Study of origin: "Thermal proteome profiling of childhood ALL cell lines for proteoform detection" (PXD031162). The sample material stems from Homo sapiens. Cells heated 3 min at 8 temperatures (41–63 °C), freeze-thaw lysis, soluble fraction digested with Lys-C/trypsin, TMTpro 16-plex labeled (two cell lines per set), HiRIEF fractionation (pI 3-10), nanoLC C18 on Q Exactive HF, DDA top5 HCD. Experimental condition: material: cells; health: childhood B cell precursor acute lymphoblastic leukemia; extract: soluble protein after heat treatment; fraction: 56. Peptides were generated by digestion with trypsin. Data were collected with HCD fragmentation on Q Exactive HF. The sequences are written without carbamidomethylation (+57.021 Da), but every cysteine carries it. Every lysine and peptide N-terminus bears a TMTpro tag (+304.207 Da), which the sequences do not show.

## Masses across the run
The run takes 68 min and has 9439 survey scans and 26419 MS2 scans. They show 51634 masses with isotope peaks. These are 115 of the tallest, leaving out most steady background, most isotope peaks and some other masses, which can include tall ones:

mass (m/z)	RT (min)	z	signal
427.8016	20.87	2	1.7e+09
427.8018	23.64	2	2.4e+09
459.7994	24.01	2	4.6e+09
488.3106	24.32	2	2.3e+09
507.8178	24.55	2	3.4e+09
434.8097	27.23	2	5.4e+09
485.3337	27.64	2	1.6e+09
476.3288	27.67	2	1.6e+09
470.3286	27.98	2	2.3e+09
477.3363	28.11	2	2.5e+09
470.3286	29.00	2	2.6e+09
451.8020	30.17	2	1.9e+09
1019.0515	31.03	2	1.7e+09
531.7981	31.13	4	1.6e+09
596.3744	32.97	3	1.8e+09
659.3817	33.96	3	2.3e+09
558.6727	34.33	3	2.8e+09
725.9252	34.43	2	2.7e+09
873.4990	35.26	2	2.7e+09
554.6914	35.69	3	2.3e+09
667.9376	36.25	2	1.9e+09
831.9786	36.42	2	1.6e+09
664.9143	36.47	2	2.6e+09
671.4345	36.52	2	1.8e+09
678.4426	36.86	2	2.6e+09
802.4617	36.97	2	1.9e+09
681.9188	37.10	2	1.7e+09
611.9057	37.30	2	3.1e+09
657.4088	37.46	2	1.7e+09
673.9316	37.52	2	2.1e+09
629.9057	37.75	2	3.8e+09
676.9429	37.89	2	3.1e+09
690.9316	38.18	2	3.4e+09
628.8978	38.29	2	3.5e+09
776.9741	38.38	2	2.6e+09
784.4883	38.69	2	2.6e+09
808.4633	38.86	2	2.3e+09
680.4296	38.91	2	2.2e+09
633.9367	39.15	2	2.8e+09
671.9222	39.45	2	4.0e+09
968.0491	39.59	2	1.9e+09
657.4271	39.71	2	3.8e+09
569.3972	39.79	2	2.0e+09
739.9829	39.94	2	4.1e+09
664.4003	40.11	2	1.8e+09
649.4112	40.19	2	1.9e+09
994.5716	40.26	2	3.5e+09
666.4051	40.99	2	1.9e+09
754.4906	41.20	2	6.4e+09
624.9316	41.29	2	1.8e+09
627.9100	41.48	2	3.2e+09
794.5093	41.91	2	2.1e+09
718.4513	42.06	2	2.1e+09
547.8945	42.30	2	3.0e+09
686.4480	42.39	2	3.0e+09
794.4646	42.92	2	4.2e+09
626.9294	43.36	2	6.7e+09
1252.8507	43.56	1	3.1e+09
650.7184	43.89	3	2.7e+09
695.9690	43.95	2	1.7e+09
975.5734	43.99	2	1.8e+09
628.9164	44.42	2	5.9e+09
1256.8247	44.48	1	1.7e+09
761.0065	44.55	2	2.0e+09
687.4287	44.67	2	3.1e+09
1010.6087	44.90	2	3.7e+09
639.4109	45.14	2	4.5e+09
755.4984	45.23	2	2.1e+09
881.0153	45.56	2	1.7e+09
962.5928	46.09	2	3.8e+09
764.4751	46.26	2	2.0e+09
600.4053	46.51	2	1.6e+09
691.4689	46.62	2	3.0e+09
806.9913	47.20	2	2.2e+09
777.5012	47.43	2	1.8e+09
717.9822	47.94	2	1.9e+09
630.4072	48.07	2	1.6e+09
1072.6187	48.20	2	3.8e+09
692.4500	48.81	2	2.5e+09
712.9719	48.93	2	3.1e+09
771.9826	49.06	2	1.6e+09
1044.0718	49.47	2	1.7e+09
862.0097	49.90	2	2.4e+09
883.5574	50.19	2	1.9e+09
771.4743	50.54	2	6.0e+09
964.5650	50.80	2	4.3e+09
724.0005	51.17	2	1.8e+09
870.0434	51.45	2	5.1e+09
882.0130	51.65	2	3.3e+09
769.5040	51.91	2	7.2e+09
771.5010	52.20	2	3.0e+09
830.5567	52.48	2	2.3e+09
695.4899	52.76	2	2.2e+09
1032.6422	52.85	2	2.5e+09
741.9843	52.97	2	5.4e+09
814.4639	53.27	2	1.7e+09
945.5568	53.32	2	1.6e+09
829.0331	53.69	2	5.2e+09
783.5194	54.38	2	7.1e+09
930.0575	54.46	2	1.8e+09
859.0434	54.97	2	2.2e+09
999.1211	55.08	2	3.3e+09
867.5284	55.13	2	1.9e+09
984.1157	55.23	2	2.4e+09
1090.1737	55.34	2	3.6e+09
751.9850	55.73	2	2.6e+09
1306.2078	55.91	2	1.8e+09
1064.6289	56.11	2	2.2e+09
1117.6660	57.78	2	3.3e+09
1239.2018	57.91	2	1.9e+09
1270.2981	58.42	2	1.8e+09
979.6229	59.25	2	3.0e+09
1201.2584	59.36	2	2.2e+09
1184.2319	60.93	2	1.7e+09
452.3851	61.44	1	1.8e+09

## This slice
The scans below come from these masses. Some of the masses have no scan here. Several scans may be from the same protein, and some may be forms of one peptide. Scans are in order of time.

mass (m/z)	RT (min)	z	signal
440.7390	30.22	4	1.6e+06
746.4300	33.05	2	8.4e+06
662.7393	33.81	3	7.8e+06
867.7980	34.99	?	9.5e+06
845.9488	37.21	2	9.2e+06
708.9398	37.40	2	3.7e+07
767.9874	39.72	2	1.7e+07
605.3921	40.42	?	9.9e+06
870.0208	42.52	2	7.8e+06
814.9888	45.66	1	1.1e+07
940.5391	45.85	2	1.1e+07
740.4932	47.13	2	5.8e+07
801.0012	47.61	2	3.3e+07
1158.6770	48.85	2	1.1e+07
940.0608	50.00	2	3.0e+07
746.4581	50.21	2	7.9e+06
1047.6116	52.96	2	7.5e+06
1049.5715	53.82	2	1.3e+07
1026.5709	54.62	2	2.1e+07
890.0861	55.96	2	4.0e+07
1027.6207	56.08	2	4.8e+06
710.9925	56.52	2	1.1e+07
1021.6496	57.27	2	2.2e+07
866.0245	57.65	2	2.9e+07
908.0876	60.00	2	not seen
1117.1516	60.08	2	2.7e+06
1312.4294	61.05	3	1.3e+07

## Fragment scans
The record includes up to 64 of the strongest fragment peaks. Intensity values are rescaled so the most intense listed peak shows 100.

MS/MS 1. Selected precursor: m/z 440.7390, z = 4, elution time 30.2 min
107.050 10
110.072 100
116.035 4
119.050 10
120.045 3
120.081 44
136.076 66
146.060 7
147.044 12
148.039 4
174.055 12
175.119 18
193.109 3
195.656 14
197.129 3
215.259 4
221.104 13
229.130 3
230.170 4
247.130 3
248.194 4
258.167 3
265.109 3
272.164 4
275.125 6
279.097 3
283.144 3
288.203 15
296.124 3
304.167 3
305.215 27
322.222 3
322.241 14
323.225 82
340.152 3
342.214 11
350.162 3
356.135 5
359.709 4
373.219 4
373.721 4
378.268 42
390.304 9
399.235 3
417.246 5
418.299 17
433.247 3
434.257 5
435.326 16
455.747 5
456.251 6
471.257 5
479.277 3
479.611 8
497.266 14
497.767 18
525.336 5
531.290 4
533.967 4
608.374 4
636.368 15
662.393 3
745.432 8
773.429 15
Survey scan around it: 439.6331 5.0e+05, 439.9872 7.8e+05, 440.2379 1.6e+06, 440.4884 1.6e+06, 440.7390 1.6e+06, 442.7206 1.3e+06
Fragment ions: no ion series assigned
Leading candidate: no peptide assigned

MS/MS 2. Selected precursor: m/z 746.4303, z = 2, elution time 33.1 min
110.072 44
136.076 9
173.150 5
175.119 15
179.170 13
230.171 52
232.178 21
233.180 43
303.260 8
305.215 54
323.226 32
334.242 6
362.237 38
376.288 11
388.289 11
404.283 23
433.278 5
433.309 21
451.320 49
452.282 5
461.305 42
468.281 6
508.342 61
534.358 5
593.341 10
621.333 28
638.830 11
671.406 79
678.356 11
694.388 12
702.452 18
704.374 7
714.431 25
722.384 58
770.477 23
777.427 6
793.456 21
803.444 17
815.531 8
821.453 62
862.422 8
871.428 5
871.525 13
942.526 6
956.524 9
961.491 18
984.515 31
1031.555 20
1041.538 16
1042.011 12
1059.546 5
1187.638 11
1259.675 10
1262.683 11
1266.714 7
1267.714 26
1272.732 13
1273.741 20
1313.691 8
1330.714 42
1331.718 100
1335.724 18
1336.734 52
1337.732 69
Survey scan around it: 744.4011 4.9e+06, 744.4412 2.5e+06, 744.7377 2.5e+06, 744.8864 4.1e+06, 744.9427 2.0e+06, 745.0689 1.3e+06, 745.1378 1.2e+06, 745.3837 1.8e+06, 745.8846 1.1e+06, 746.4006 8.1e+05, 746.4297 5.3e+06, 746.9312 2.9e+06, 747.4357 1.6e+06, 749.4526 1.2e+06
Fragment ions:
- y1, 451.320
- y2, 508.342
- y3, 671.406
- y4, 770.477
- y5, 871.525
- y6, 1031.555
- b1, 362.237
- b2, 461.305
- b3, 621.333
- b4, 722.384
- b5, 821.453
- b6, 984.515
- b7, 1041.538
- b4-H2O, 704.374
- b5-H2O, 803.444
- a1, 334.242
- a2, 433.309
- a3, 593.341
- a4, 694.388
- a5, 793.456
- a6, 956.524
- Imm-Y, 136.076
- whole tag, 305.215
Leading candidate: GVCTVYGK [high]
From: F-actin-capping protein subunit alpha-2 (CAPZA2, P47755)

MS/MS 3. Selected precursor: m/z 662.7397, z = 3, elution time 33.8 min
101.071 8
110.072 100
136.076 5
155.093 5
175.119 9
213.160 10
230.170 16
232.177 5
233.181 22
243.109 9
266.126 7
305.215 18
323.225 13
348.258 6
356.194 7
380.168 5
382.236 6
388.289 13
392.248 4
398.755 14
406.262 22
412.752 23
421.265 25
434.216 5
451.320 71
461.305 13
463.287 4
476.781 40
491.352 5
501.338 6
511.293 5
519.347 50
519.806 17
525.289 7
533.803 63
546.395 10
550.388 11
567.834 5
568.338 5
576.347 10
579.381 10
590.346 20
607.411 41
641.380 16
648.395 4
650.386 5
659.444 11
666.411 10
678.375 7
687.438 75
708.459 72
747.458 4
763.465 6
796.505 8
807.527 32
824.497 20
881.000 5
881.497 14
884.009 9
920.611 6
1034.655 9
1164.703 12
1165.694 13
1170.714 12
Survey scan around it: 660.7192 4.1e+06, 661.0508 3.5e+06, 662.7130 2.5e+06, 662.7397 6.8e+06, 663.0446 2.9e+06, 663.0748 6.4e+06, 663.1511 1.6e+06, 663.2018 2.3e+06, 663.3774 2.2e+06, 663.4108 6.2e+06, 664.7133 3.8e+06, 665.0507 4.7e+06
Fragment ions:
- y1, 451.320
- y2, 550.388
- y3, 607.411
- y4, 708.459
- y5, 807.527
- y6, 920.611
- y7, 1034.655
- y9^2, 650.386
- b1, 406.262
- b2, 519.347
- b4, 687.438
- b5, 824.497
- b5^2, 412.752
- b6^2, 476.781
- b7^2, 533.803
- b8^2, 590.346
- y9-H2O^2, 641.380
- b2-H2O, 501.338
- b7-NH3^2, 525.289
- a2, 491.352
- a4, 659.444
- a5, 796.505
- internal LV, 213.160
- internal QN, 243.109
- internal HQ, 266.126
- internal QNL, 356.194
- internal HQN, 380.168
- internal PAHQ, 434.216
- Imm-Q, 101.071
- Imm-H, 110.072
- whole tag, 305.215
Leading candidate: TIPAHQNLVTGVK [high]
From: Isoform 2 of U4/U6 small nuclear ribonucleoprotein Prp4 (PRPF4, O43172-2) (or a close relative)

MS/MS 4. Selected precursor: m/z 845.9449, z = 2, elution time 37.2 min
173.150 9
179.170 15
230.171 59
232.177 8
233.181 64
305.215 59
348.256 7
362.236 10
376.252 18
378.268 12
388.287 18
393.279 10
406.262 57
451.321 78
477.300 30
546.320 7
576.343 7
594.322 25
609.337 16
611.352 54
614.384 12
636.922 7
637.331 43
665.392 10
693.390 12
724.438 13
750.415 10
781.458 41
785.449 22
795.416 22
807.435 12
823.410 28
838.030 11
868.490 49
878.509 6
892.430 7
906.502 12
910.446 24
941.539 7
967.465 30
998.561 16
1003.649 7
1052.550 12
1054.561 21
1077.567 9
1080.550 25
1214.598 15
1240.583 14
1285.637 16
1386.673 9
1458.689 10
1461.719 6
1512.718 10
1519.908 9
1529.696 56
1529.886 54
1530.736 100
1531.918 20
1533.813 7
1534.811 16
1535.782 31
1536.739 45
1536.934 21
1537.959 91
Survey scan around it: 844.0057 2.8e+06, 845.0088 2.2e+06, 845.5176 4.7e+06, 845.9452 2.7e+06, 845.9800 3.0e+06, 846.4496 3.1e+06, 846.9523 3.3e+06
Fragment ions:
- y1, 451.321
- y2, 611.352
- y3, 724.438
- y4, 781.458
- y5, 868.490
- y6, 1054.561
- y7, 1214.598
- y8, 1285.637
- b1, 406.262
- b2, 477.300
- b3, 637.331
- b4, 823.410
- b5, 910.446
- b6, 967.465
- b7, 1080.550
- b8, 1240.583
- y2-NH3, 594.322
- b5-H2O, 892.430
- a1, 378.268
- a3, 609.337
- a4, 795.416
- a7, 1052.550
- whole tag, 305.215
Leading candidate: TACWSGLCK [fairly high]
From: Isoform 2 of U4/U6 small nuclear ribonucleoprotein Prp4 (PRPF4, O43172-2) (or a close relative)

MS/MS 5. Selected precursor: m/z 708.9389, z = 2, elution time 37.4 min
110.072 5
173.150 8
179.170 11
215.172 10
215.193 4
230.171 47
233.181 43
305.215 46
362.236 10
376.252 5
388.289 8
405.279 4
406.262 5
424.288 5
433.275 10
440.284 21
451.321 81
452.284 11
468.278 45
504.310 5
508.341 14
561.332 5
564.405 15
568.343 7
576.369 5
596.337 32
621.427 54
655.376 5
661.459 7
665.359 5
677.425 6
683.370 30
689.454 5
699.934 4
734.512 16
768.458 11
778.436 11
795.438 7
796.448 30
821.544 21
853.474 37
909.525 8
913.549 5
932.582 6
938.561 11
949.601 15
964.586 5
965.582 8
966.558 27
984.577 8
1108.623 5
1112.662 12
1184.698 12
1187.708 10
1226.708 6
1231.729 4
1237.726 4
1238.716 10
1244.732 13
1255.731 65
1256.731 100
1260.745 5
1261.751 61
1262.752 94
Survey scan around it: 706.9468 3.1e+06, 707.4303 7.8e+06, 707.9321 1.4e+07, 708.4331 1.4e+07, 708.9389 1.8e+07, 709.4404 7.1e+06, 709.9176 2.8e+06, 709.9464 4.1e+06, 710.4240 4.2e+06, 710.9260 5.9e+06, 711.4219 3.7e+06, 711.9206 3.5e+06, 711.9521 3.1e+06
Fragment ions:
- y1, 451.321
- y2, 564.405
- y3, 621.427
- y4, 734.512
- y5, 821.544
- y6, 949.601
- b1, 468.278
- b2, 596.337
- b3, 683.370
- b4, 796.448
- b5, 853.474
- b6, 966.558
- y6-NH3, 932.582
- b3-H2O, 665.359
- b4-H2O, 778.436
- a1, 440.284
- a2, 568.343
- a3, 655.376
- a4, 768.458
- a6, 938.561
- precursor-H2O^2, 699.934
- whole tag, 305.215
Leading candidate: YQSLGIK [high]
From: E3 ubiquitin-protein ligase MYCBP2 (MYCBP2, O75592)

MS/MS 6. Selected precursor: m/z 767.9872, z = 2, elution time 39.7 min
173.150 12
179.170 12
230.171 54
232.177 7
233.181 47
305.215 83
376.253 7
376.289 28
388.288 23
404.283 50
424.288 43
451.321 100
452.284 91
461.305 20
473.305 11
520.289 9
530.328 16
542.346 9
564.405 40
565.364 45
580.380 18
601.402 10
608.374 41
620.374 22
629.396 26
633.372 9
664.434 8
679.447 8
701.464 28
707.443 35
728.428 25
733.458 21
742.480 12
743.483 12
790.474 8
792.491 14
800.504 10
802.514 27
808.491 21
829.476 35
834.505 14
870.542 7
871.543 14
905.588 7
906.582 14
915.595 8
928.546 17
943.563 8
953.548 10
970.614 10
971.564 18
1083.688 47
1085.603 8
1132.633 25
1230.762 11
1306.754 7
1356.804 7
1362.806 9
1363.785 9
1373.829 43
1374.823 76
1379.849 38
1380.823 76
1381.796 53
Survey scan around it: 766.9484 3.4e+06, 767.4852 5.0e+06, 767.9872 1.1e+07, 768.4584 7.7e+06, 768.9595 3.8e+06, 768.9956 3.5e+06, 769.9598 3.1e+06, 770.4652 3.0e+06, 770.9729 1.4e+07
Fragment ions:
- y1, 451.321
- y2, 564.405
- y3, 701.464
- y4, 802.514
- y5, 915.595
- y7, 1083.688
- y7^2, 542.346
- b1, 452.284
- b3, 620.374
- b4, 733.458
- b5, 834.505
- b6, 971.564
- b6-H2O, 953.548
- a1, 424.288
- internal PAITH, 520.289
- internal PAITHL, 633.372
- whole tag, 305.215
Leading candidate: FPAITHLK [high]
From: Mediator of RNA polymerase II transcription subunit 16 (MED16, Q9Y2X0)
Likely interfering peptide: VGFVTYNK (2+, m/z 768.46): b2 461.305, y2 565.364, b3 608.374, b4 707.443, y3 728.428, b5 808.491, y4 829.476, y5 928.546, b7 1085.603, y7 1132.633

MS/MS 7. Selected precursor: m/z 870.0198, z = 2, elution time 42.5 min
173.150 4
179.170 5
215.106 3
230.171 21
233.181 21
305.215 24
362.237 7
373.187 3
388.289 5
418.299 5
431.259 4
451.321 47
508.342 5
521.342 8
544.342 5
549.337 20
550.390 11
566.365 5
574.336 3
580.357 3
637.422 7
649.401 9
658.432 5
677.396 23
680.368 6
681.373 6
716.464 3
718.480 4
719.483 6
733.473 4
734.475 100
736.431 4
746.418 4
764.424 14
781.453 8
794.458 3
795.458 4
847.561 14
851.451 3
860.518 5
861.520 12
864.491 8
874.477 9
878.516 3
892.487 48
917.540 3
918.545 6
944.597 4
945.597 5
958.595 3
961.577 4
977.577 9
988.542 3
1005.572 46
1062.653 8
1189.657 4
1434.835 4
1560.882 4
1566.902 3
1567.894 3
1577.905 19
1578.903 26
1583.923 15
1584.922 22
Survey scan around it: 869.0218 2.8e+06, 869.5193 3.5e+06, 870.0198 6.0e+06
Fragment ions:
- y1, 451.321
- y2, 550.390
- y3, 637.422
- y4, 734.475
- y5, 847.561
- y7, 1062.653
- b2, 549.337
- b3, 677.396
- b4, 764.424
- b5, 892.487
- b6, 1005.572
- b8, 1189.657
- y4-H2O, 716.464
- y6-NH3, 958.595
- b4-H2O, 746.418
- b5-H2O, 874.477
- b6-NH3, 988.542
- a2, 521.342
- a3, 649.401
- a4, 736.431
- a5, 864.491
- a6, 977.577
- whole tag, 305.215
Leading candidate: PFQSQLPSVK [high]
From: E3 ubiquitin-protein ligase MYCBP2 (MYCBP2, O75592)

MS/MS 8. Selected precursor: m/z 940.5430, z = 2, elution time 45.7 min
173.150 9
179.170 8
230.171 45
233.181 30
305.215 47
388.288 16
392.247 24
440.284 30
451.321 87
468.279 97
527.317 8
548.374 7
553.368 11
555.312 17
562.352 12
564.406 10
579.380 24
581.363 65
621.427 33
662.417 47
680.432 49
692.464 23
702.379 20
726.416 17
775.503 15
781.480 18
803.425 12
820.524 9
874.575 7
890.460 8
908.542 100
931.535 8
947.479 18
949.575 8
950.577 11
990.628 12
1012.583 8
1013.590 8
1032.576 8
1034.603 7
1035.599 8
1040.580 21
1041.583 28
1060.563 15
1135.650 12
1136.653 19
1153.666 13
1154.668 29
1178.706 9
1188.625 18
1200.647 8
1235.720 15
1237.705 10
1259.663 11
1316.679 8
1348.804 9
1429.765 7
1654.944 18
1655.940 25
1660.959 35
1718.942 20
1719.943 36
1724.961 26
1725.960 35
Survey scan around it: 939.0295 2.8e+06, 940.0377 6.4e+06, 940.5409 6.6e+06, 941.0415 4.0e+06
Fragment ions:
- y1, 451.321
- y2, 564.406
- y3, 621.427
- y4, 692.464
- y5, 820.524
- y7, 990.628
- y9, 1178.706
- b1, 392.247
- b2, 555.312
- b3, 702.379
- b4, 803.425
- b5, 890.460
- b6, 947.479
- b7, 1060.563
- b8, 1188.625
- b9, 1259.663
- b10, 1316.679
- b11, 1429.765
- a2, 527.317
- a7, 1032.576
- precursor-H2O^2, 931.535
- whole tag, 305.215
Leading candidate: SYFTSGLQAGLK [high]
From: Isoform 2 of Ribonucleoprotein PTB-binding 1 (RAVER1, Q8IY67-2) (or a close relative)

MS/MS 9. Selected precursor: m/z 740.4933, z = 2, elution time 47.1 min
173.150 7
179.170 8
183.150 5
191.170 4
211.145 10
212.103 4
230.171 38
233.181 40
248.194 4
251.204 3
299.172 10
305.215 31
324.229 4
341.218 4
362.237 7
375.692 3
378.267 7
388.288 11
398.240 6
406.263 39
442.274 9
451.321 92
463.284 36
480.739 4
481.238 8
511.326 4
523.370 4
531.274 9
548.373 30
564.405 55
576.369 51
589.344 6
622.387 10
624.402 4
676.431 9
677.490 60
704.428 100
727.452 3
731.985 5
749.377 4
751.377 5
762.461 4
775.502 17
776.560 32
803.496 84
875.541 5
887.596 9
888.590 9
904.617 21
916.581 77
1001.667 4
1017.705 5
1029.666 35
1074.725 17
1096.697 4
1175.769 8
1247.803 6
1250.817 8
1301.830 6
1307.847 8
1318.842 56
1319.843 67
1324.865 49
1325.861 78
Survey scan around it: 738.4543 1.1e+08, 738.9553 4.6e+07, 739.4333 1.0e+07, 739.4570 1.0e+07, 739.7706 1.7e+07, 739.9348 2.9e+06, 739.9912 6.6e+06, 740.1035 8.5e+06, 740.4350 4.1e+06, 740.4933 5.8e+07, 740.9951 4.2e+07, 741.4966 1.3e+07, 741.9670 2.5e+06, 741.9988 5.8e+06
Fragment ions:
- y1, 451.321
- y2, 564.405
- y3, 677.490
- y4, 776.560
- y5, 904.617
- y6, 1017.705
- y7, 1074.725
- b1, 406.263
- b2, 463.284
- b3, 576.369
- b4, 704.428
- b5, 803.496
- b6, 916.581
- b7, 1029.666
- y5-NH3, 887.596
- a1, 378.267
- a3, 548.373
- a4, 676.431
- a5, 775.502
- a6, 888.590
- a7, 1001.667
- precursor-NH3^2, 731.985
- internal GIQ, 299.172
- internal IQV, 341.218
- internal GIQV, 398.240
- whole tag, 305.215
Leading candidate: TGIQVLLK [high]
From: Clustered mitochondria protein homolog (CLUH, O75153)

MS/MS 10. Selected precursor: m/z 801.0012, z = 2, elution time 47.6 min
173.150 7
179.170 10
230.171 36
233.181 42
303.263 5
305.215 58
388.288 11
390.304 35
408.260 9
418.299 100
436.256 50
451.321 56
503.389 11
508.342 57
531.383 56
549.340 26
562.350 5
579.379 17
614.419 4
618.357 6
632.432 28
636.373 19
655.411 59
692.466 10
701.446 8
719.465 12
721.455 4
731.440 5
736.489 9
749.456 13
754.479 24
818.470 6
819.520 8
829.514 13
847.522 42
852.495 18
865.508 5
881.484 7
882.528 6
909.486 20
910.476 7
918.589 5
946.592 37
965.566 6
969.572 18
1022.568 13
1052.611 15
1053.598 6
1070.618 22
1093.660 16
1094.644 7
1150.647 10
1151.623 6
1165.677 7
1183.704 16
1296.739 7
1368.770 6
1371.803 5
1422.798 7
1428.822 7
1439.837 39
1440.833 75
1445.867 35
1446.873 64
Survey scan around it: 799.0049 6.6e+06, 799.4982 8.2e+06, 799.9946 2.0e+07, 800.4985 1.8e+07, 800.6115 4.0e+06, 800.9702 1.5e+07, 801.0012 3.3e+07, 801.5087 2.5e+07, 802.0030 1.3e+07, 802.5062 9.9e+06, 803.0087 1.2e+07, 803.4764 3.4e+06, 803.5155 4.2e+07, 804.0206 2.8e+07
Fragment ions:
- y1, 451.321
- y2, 508.342
- y3, 655.411
- y4, 754.479
- y6, 969.572
- y7, 1070.618
- y8, 1183.704
- b1, 418.299
- b2, 531.383
- b3, 632.432
- b4, 719.465
- b5, 847.522
- b6, 946.592
- b7, 1093.660
- y5-NH3, 865.508
- y7-H2O, 1052.611
- y7-NH3, 1053.598
- b3-H2O, 614.419
- b5-H2O, 829.514
- a1, 390.304
- a2, 503.389
- whole tag, 305.215
Leading candidate: LITSQVFGK [high]
From: E3 ubiquitin-protein ligase MYCBP2 (MYCBP2, O75592)
Likely interfering peptide: MISLCLQK (2+, m/z 800.97): b2 549.340, y2 579.379, b3 636.373, y3 692.466, b4 749.456, y4 852.495, b5 909.486, b6 1022.568

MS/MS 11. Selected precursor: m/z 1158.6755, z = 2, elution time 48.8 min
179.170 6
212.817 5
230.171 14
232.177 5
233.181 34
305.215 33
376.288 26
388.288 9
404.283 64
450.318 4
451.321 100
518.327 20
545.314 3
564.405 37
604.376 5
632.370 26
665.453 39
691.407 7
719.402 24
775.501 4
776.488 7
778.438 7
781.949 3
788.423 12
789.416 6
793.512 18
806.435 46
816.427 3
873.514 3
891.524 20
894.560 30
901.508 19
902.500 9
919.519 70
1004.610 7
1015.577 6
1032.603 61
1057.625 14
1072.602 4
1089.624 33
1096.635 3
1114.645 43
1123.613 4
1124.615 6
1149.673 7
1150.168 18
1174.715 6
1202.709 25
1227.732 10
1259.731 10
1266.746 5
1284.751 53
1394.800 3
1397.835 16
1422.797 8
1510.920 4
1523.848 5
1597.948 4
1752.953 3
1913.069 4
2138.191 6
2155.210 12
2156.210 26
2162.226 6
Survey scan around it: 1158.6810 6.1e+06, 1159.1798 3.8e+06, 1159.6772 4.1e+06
Fragment ions:
- y1, 451.321
- y2, 564.405
- y3, 665.453
- y4, 793.512
- y5, 894.560
- y6, 1057.625
- y7, 1114.645
- y8, 1227.732
- y9, 1284.751
- y10, 1397.835
- y11, 1510.920
- y12, 1597.948
- y15, 1913.069
- b1, 404.283
- b2, 518.327
- b3, 632.370
- b4, 719.402
- b5, 806.435
- b6, 919.519
- b7, 1032.603
- b8, 1089.624
- b9, 1202.709
- b10, 1259.731
- b11, 1422.797
- b12, 1523.848
- b14, 1752.953
- y4-H2O, 775.501
- y4-NH3, 776.488
- y7-H2O, 1096.635
- y9-H2O, 1266.746
- b5-H2O, 788.423
- b6-H2O, 901.508
- b6-NH3, 902.500
- b7-NH3, 1015.577
- b8-NH3, 1072.602
- a1, 376.288
- a3, 604.376
- a4, 691.407
- a5, 778.438
- a6, 891.524
- a7, 1004.610
- a9, 1174.715
- a11, 1394.800
- precursor-H2O^2, 1149.673
- precursor-NH3^2, 1150.168
- whole tag, 305.215
Leading candidate: VNNSSLIGLGYTQTLK [high]
From: Non-selective voltage-gated ion channel VDAC1 (VDAC1, P21796)

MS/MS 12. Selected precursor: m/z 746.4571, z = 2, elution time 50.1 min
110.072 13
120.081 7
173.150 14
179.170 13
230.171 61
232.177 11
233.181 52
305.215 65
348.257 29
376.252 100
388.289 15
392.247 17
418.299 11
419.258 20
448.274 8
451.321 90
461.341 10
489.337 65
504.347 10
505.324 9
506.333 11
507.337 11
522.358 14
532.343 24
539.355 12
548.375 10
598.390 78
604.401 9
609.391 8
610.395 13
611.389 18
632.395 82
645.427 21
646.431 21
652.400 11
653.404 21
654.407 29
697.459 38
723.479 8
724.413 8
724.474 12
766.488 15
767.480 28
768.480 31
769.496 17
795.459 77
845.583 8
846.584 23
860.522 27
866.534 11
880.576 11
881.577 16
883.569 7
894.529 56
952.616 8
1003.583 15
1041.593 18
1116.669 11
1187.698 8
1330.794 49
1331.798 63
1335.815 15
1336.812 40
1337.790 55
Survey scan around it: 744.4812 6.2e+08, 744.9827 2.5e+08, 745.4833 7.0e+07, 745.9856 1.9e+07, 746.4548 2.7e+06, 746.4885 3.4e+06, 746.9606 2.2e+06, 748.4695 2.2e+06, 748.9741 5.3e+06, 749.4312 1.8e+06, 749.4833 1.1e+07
Fragment ions:
- y1, 451.321
- y2, 598.390
- y3, 697.459
- y4, 860.522
- y5, 1003.583
- y6, 1116.669
- b1, 376.252
- b2, 489.337
- b3, 632.395
- b4, 795.459
- b5, 894.529
- b6, 1041.593
- a1, 348.257
- a2, 461.341
- a3, 604.401
- a5, 866.534
- Imm-F, 120.081
- whole tag, 305.215
Leading candidate: ALE(+14.02)YVFK [fairly high]
From: Dedicator of cytokinesis protein 2 (DOCK2, Q92608)

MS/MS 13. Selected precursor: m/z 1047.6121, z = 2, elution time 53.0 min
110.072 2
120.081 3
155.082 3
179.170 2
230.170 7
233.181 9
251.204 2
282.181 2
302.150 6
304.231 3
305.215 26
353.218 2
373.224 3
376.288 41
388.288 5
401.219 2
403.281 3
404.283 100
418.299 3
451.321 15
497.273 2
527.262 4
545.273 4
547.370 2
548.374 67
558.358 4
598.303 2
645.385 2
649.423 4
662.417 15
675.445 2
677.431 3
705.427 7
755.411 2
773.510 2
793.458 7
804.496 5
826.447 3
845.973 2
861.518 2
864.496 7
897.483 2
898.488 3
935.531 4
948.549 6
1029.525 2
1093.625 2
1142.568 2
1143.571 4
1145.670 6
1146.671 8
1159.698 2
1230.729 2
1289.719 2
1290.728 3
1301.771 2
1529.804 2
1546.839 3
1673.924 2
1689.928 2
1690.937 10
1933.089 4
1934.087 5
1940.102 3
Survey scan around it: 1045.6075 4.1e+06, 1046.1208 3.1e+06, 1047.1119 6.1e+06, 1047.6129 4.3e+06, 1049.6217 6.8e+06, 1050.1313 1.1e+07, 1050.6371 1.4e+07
Fragment ions:
- y1, 451.321
- y2, 548.374
- y3, 662.417
- y4, 793.458
- y5, 864.496
- y6, 935.531
- y8, 1145.670
- y10, 1289.719
- y14, 1689.928
- b1, 404.283
- b3, 558.358
- b4, 705.427
- b5, 804.496
- b6, 861.518
- b7, 948.549
- y3-NH3, 645.385
- a1, 376.288
- a4, 677.431
- internal PG, 155.082
- internal PLA, 282.181
- internal PGF, 302.150
- internal PLAA, 353.218
- internal PGFV, 401.219
- internal PGFVGS, 545.273
- internal PLAAMN, 598.303
- Imm-F, 120.081
- whole tag, 305.215
- y8 M+1, 1146.671
- y10 M+1, 1290.728
- y14 M+1, 1690.937
Leading candidate: VPGFVGSPLAAMNPK isolated at M+1 [high]
From: Protein PAT1 homolog 1 (PATL1, Q86TB9)

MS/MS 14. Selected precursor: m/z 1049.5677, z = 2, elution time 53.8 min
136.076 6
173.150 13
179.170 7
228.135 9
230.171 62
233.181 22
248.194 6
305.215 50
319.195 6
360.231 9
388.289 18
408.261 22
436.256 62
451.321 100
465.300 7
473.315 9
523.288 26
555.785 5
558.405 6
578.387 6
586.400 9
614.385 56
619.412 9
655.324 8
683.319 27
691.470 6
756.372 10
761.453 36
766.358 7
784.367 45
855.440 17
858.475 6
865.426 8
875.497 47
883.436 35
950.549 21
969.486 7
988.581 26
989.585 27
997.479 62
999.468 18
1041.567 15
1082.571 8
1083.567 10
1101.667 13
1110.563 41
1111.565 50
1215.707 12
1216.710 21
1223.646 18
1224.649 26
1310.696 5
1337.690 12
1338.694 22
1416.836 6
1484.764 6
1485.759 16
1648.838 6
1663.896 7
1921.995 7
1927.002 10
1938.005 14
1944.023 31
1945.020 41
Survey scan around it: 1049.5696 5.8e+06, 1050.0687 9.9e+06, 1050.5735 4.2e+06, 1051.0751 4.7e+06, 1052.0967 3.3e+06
Fragment ions:
- y1, 451.321
- y2, 614.385
- y3, 761.453
- y4, 875.497
- y5, 988.581
- y6, 1101.667
- y7, 1215.707
- b1, 436.256
- b2, 523.288
- b3, 683.319
- b4, 784.367
- b5, 883.436
- b6, 997.479
- b7, 1110.563
- b8, 1223.646
- b9, 1337.690
- b10, 1484.764
- y4-NH3, 858.475
- b4-H2O, 766.358
- b5-H2O, 865.426
- a1, 408.261
- a3, 655.324
- a4, 756.372
- a5, 855.440
- a6, 969.486
- a7, 1082.571
- internal NL, 228.135
- Imm-Y, 136.076
- whole tag, 305.215
- y5 M+1, 989.585
- a7 M+1, 1083.567
- b7 M+1, 1111.565
- b8 M+1, 1224.649
Leading candidate: MSCTVNLLNFYK [high]
From: Dedicator of cytokinesis protein 2 (DOCK2, Q92608)

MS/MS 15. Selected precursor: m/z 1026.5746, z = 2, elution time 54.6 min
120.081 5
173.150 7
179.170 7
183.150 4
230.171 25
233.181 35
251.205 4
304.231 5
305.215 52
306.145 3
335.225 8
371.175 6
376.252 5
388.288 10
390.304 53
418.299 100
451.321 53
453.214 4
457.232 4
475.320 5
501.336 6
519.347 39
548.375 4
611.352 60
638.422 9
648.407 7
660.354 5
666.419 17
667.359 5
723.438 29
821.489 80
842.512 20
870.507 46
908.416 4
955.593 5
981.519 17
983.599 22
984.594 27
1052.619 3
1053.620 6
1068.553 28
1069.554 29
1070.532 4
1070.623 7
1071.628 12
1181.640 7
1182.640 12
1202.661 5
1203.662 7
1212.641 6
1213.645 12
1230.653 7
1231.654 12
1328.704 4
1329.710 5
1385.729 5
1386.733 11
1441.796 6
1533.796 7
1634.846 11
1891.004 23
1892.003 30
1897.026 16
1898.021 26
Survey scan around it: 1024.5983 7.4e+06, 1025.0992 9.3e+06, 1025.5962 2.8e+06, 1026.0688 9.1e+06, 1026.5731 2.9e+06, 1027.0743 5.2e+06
Fragment ions:
- y1, 451.321
- y2, 611.352
- y4, 821.489
- y5, 981.519
- y6, 1068.553
- y7, 1181.640
- y8, 1328.704
- y9, 1385.729
- b1, 418.299
- b2, 519.347
- b3, 666.419
- b4, 723.438
- b5, 870.507
- b6, 983.599
- b7, 1070.623
- b8, 1230.653
- b2-H2O, 501.336
- b3-H2O, 648.407
- b7-H2O, 1052.619
- b8-H2O, 1212.641
- a1, 390.304
- a3, 638.422
- a5, 842.512
- a6, 955.593
- a8, 1202.661
- internal TFG, 306.145
- internal CPI, 371.175
- internal TFGF, 453.214
- Imm-F, 120.081
- whole tag, 305.215
- b6 M+1, 984.594
- b7-H2O M+1, 1053.620
- y6 M+1, 1069.554
- b7 M+1, 1071.628
- y7 M+1, 1182.640
- a8 M+1, 1203.662
- b8-H2O M+1, 1213.645
- b8 M+1, 1231.654
- y8 M+1, 1329.710
- y9 M+1, 1386.733
Leading candidate: ITFGFISCPICK isolated at M+1 [high]
From: E3 ubiquitin-protein ligase MYCBP2 (MYCBP2, O75592)

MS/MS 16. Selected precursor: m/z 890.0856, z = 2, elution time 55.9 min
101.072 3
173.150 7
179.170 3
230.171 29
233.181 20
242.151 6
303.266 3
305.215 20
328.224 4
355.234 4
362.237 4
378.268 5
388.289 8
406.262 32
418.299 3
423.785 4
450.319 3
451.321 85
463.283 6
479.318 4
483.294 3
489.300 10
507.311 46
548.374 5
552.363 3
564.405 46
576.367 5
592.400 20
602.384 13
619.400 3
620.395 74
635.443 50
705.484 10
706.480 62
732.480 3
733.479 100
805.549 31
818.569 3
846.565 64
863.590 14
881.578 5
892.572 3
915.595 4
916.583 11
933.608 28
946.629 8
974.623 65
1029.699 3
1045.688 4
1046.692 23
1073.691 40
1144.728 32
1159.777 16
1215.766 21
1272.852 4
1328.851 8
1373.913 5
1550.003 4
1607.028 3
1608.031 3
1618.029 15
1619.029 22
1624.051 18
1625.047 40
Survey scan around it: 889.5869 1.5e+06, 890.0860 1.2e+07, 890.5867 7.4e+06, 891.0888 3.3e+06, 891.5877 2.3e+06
Fragment ions:
- y1, 451.321
- y2, 564.405
- y3, 635.443
- y4, 706.480
- y5, 805.549
- y6, 933.608
- y7, 1046.692
- y8, 1159.777
- y9, 1272.852
- y10, 1373.913
- b1, 406.262
- b2, 507.311
- b3, 620.395
- b4, 733.479
- b5, 846.565
- b6, 974.623
- b7, 1073.691
- b8, 1144.728
- b9, 1215.766
- b10, 1328.851
- y6-NH3, 916.583
- b2-H2O, 489.300
- b3-H2O, 602.384
- a1, 378.268
- a2, 479.318
- a3, 592.400
- a4, 705.484
- a5, 818.569
- a6, 946.629
- precursor-NH3^2, 881.578
- internal LQ, 242.151
- internal TIL, 328.224
- internal LLQ, 355.234
- Imm-Q, 101.072
- whole tag, 305.215
Leading candidate: TTILLQVAALK [high]
From: Dedicator of cytokinesis protein 2 (DOCK2, Q92608)

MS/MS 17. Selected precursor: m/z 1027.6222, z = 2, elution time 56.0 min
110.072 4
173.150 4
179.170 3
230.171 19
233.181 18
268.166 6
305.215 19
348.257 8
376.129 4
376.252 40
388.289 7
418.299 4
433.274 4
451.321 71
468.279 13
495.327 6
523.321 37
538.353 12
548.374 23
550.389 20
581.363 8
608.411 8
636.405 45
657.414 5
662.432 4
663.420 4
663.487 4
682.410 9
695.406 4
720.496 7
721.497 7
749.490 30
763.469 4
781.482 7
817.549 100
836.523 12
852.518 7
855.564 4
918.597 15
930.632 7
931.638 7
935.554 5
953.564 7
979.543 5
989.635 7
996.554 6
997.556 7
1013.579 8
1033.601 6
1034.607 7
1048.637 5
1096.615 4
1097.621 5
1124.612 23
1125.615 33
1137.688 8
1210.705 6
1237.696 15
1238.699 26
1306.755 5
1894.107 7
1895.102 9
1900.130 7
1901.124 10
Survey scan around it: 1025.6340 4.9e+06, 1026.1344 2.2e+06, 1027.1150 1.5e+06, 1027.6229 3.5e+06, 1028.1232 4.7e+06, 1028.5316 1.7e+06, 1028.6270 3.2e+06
Fragment ions:
- y1, 451.321
- y2, 550.389
- y4, 720.496
- y5, 817.549
- y6, 930.632
- b1, 376.252
- b2, 523.321
- b3, 636.405
- b4, 749.490
- b5, 836.523
- b6, 996.554
- b7, 1124.612
- b8, 1237.696
- a1, 348.257
- a2, 495.327
- a3, 608.411
- a4, 721.497
- a7, 1096.615
- internal IPG, 268.166
- internal SCQ, 376.129
- whole tag, 305.215
- y6 M+1, 931.638
- b6 M+1, 997.556
- a7 M+1, 1097.621
Leading candidate: AFLLSCQIPGLVK [high]
From: Clustered mitochondria protein homolog (CLUH, O75153)

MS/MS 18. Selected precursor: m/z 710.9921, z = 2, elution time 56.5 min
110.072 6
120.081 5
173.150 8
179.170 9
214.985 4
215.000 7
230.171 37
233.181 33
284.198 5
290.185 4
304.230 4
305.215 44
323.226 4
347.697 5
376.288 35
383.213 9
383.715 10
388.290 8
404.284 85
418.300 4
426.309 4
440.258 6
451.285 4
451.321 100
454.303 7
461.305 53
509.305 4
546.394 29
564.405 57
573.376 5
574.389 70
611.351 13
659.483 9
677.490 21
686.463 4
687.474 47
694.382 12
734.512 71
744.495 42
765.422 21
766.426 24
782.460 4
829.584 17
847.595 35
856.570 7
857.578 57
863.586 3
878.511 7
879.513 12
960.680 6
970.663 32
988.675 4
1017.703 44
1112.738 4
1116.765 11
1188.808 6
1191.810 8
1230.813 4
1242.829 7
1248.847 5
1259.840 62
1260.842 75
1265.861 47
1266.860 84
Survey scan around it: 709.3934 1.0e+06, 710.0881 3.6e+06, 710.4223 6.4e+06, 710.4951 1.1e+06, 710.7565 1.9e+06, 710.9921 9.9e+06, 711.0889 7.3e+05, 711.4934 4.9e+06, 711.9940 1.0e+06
Fragment ions:
- y1, 451.321
- y2, 564.405
- y3, 677.490
- y4, 734.512
- y5, 847.595
- y6, 960.680
- y7, 1017.703
- b1, 404.284
- b2, 461.305
- b3, 574.389
- b4, 687.474
- b5, 744.495
- b6, 857.578
- b7, 970.663
- y3-H2O, 659.483
- a1, 376.288
- a3, 546.394
- a6, 829.584
- internal GLL, 284.198
- whole tag, 305.215
Leading candidate: VGLLGLLK [high]
From: Dedicator of cytokinesis protein 2 (DOCK2, Q92608)

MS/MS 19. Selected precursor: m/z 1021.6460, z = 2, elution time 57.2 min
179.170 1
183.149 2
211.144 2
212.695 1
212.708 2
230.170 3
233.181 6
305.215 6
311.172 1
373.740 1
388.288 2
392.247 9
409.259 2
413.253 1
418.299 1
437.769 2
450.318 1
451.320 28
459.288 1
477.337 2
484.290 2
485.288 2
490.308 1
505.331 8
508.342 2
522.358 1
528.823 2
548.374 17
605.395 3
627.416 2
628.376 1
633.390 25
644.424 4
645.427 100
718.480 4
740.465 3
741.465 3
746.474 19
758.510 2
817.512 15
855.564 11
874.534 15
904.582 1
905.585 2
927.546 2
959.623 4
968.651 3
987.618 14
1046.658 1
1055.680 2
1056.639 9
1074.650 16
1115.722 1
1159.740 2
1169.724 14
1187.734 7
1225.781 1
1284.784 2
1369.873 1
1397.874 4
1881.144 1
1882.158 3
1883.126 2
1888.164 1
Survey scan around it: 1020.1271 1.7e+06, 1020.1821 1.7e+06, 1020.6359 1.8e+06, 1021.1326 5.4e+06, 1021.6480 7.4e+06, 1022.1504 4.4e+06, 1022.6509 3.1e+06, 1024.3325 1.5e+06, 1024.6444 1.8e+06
Fragment ions:
- y1, 451.320
- y2, 548.374
- y3, 645.427
- y4, 758.510
- y5, 855.564
- y6, 968.651
- y7, 1055.680
- y9, 1225.781
- b1, 392.247
- b2, 505.331
- b3, 633.390
- b4, 746.474
- b5, 817.512
- b6, 874.534
- b7, 987.618
- b8, 1074.650
- b9, 1187.734
- b10, 1284.784
- b11, 1397.874
- y3-H2O, 627.416
- b8-H2O, 1056.639
- b9-H2O, 1169.724
- a2, 477.337
- a3, 605.395
- a4, 718.480
- a7, 959.623
- a8, 1046.658
- a9, 1159.740
- a11, 1369.873
- internal LP-CO, 183.149
- internal LP, 211.144
- whole tag, 305.215
Leading candidate: SLQIAGLSLPLPPK [high]
From: PX domain-containing protein kinase-like protein (PXK, Q7Z7A4)

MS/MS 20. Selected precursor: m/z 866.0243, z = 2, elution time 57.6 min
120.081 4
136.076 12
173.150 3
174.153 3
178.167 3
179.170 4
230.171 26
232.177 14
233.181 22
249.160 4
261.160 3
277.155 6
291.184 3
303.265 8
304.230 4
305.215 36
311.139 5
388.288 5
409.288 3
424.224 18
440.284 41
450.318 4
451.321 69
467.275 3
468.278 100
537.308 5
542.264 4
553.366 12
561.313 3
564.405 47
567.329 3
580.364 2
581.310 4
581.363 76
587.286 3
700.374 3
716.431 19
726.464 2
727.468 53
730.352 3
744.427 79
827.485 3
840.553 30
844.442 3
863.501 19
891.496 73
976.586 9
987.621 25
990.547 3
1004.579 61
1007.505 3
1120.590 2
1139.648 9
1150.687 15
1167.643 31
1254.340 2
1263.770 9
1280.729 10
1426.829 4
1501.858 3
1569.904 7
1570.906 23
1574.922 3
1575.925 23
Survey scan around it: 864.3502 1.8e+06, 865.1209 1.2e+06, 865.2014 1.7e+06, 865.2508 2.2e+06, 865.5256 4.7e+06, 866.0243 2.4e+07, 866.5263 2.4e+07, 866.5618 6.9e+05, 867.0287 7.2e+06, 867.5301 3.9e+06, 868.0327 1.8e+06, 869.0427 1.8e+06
Fragment ions:
- y1, 451.321
- y2, 564.405
- y3, 727.468
- y4, 840.553
- y5, 987.621
- y6, 1150.687
- y7, 1263.770
- b1, 468.278
- b2, 581.363
- b3, 744.427
- b4, 891.496
- b5, 1004.579
- b6, 1167.643
- b7, 1280.729
- y6-NH3^2, 567.329
- a1, 440.284
- a2, 553.366
- a3, 716.431
- a4, 863.501
- a5, 976.586
- a6, 1139.648
- internal LY-CO, 249.160
- internal FL, 261.160
- internal LY, 277.155
- internal YF, 311.139
- internal LYF, 424.224
- internal LYFL, 537.308
- internal YFLY, 587.286
- Imm-F, 120.081
- Imm-Y, 136.076
- whole tag, 305.215
Leading candidate: YLYFLYLK [high]
From: Nucleolar protein 11 (NOL11, Q9H8H0)

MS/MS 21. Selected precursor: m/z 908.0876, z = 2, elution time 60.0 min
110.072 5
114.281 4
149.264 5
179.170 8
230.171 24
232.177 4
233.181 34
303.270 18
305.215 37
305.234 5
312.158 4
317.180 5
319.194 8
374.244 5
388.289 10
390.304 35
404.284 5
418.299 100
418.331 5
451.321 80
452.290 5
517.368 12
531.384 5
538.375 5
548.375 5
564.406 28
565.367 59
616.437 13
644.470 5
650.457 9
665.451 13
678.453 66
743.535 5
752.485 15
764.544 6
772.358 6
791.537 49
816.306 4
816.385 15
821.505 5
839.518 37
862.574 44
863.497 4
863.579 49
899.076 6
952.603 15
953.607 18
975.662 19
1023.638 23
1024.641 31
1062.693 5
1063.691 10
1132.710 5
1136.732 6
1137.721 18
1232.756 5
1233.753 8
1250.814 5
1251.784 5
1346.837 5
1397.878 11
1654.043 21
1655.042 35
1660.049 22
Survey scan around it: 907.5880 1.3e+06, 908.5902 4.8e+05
Fragment ions:
- y1, 451.321
- y2, 564.406
- y3, 665.451
- y4, 752.485
- y5, 839.518
- y6, 952.603
- y7, 1023.638
- y8, 1136.732
- b1, 418.299
- b2, 565.367
- b3, 678.453
- b4, 791.537
- b5, 862.574
- b6, 975.662
- b7, 1062.693
- y5-H2O, 821.505
- b9-H2O, 1232.756
- a1, 390.304
- a3, 650.457
- precursor-NH3^2, 899.076
- internal FLI, 374.244
- whole tag, 305.215
- b5 M+1, 863.579
- y6 M+1, 953.607
- y7 M+1, 1024.641
- b7 M+1, 1063.691
- b9-H2O M+1, 1233.753
Leading candidate: LFLIAISSTLK isolated at M+1 [high]
From: Mediator of RNA polymerase II transcription subunit 16 (MED16, Q9Y2X0)

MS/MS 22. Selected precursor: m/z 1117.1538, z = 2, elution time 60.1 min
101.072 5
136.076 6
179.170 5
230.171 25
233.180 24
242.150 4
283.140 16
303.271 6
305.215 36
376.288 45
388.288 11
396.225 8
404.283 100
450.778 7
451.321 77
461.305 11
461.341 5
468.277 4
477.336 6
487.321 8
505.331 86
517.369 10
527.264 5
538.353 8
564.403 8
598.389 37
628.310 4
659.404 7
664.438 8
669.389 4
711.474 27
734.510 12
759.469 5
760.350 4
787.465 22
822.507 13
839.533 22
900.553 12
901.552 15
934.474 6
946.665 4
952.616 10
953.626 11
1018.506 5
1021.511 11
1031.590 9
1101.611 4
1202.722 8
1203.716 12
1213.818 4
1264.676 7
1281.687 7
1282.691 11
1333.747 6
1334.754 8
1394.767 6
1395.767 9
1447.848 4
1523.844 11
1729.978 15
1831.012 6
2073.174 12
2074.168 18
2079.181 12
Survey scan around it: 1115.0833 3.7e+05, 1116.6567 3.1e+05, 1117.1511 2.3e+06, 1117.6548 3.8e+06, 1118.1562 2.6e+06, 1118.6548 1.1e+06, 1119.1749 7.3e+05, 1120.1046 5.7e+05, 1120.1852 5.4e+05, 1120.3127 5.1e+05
Fragment ions:
- y1, 451.321
- y2, 598.389
- y3, 711.474
- y4, 839.533
- y5, 952.616
- y7, 1202.722
- y8, 1333.747
- b1, 404.283
- b2, 505.331
- b4, 659.404
- b5, 787.465
- b6, 900.553
- b7, 1031.590
- b9, 1281.687
- b10, 1394.767
- y4-NH3, 822.507
- b2-H2O, 487.321
- a1, 376.288
- a2, 477.336
- a5, 759.469
- internal QL, 242.150
- internal PGQ, 283.140
- internal PGQL, 396.225
- internal PGQLM, 527.264
- Imm-Q, 101.072
- Imm-Y, 136.076
- whole tag, 305.215
- y5 M+1, 953.626
- y7 M+1, 1203.716
- y8 M+1, 1334.754
- b10 M+1, 1395.767
Leading candidate: VTPGQLMSYIQLFK [high]
From: Sec1 family domain-containing protein 2 (SCFD2, Q8WU76)

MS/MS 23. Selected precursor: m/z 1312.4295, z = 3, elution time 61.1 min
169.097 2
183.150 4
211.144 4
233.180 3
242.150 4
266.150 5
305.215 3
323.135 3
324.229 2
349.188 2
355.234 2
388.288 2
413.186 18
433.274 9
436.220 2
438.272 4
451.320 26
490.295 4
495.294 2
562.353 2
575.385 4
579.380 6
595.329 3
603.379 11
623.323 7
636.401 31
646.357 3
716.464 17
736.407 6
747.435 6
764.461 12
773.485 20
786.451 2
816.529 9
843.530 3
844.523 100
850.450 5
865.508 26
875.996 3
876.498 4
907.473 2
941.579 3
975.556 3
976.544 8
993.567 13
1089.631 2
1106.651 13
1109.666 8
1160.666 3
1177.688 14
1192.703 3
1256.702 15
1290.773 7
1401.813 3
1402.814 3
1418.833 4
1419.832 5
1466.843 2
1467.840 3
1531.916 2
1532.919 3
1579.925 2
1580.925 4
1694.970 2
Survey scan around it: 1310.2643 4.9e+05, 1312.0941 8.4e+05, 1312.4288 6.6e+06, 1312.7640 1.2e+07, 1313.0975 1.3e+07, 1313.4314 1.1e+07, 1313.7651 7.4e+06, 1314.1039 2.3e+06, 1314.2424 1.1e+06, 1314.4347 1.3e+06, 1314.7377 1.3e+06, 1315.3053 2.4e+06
Fragment ions:
- y1, 451.320
- y2, 579.380
- y3, 636.401
- y4, 764.461
- y5, 865.508
- y6, 993.567
- y7, 1106.651
- y8, 1177.688
- y9, 1290.773
- y10, 1418.833
- y11, 1531.916
- b1, 433.274
- b2, 490.295
- b3, 603.379
- b4, 716.464
- b5, 773.485
- b6, 844.523
- b7, 941.579
- b9, 1109.666
- b10, 1256.702
- b12, 1466.843
- b13, 1579.925
- y2-NH3, 562.353
- y4-NH3, 747.435
- y6-H2O, 975.556
- y6-NH3, 976.544
- y7-NH3, 1089.631
- y8-NH3, 1160.666
- y10-NH3, 1401.813
- b10-CH4SO, 1192.703
- a3, 575.385
- a6, 816.529
- internal AP, 169.097
- internal PL-CO, 183.150
- internal PL, 211.144
- internal LQ, 242.150
- internal APP, 266.150
- internal PLL, 324.229
- internal LLQ, 355.234
- internal PPAM(+15.99), 413.186
- internal PLLN, 438.272
- internal PLLNG, 495.294
- internal PPAM(+15.99)PL, 623.323
- whole tag, 305.215
- y10-NH3 M+1, 1402.814
- y10 M+1, 1419.832
- b12 M+1, 1467.840
- y11 M+1, 1532.919
- b13 M+1, 1580.925
Leading candidate: QGLLGAPPAM(+15.99)PLLNGPALSTALLQLALQTQGQK [high]
From: Isoform 2 of Ribonucleoprotein PTB-binding 1 (RAVER1, Q8IY67-2) (or a close relative)

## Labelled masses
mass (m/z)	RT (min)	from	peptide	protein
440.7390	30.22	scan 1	not assigned	-
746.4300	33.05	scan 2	GVCTVYGK	CAPZA2
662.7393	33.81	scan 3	TIPAHQNLVTGVK	PRPF4 (or a close relative)
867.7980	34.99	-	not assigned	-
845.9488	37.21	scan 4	TACWSGLCK	PRPF4 (or a close relative)
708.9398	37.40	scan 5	YQSLGIK	MYCBP2
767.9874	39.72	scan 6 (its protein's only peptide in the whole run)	FPAITHLK	MED16 (rests on one peptide)
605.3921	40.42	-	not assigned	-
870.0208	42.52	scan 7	PFQSQLPSVK	MYCBP2
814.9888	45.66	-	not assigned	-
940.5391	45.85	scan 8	SYFTSGLQAGLK	RAVER1 (or a close relative)
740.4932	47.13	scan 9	TGIQVLLK	CLUH
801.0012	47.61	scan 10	LITSQVFGK	MYCBP2
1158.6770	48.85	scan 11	VNNSSLIGLGYTQTLK	VDAC1
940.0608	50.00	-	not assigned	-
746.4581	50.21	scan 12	ALE(+14.02)YVFK	DOCK2
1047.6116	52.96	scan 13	VPGFVGSPLAAMNPK isolated at M+1	PATL1
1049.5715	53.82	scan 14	MSCTVNLLNFYK	DOCK2
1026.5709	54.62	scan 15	ITFGFISCPICK isolated at M+1	MYCBP2
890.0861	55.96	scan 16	TTILLQVAALK	DOCK2
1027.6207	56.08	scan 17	AFLLSCQIPGLVK	CLUH
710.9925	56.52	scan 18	VGLLGLLK	DOCK2
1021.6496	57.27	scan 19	SLQIAGLSLPLPPK	PXK
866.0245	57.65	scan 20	YLYFLYLK	NOL11
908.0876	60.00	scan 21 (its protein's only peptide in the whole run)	LFLIAISSTLK isolated at M+1	MED16 (rests on one peptide)
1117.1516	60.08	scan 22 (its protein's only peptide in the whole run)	VTPGQLMSYIQLFK	SCFD2 (rests on one peptide)
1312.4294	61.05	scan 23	QGLLGAPPAM(+15.99)PLLNGPALSTALLQLALQTQGQK	RAVER1 (or a close relative)

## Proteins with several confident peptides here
- Scans 3 and 4: 2 peptides of Isoform 2 of U4/U6 small nuclear ribonucleoprotein Prp4 (PRPF4, O43172-2). These scans cover residues 247-255 and 443-455 of its 521 residues. Each could also come from a close relative.
- Scans 5, 7, 10 and 15: 4 peptides of E3 ubiquitin-protein ligase MYCBP2 (MYCBP2, O75592). These scans cover residues 556-562, 3370-3379, 3904-3912 and 4468-4479 of its 4678 residues.
- Scans 6 and 21: 2 peptides of Mediator of RNA polymerase II transcription subunit 16 (MED16, Q9Y2X0). These scans cover residues 277-284 and 551-561 of its 877 residues.
- Scans 8 and 23: 2 peptides of Isoform 2 of Ribonucleoprotein PTB-binding 1 (RAVER1, Q8IY67-2). These scans cover residues 359-391 and 646-657 of its 739 residues. Each could also come from a close relative.
- Scans 9 and 17: 2 peptides of Clustered mitochondria protein homolog (CLUH, O75153). These scans cover residues 748-760 and 937-944 of its 1309 residues.
- Scans 12, 14, 16 and 18: 4 peptides of Dedicator of cytokinesis protein 2 (DOCK2, Q92608). These scans cover residues 615-622, 739-745, 787-797 and 1201-1212 of its 1830 residues.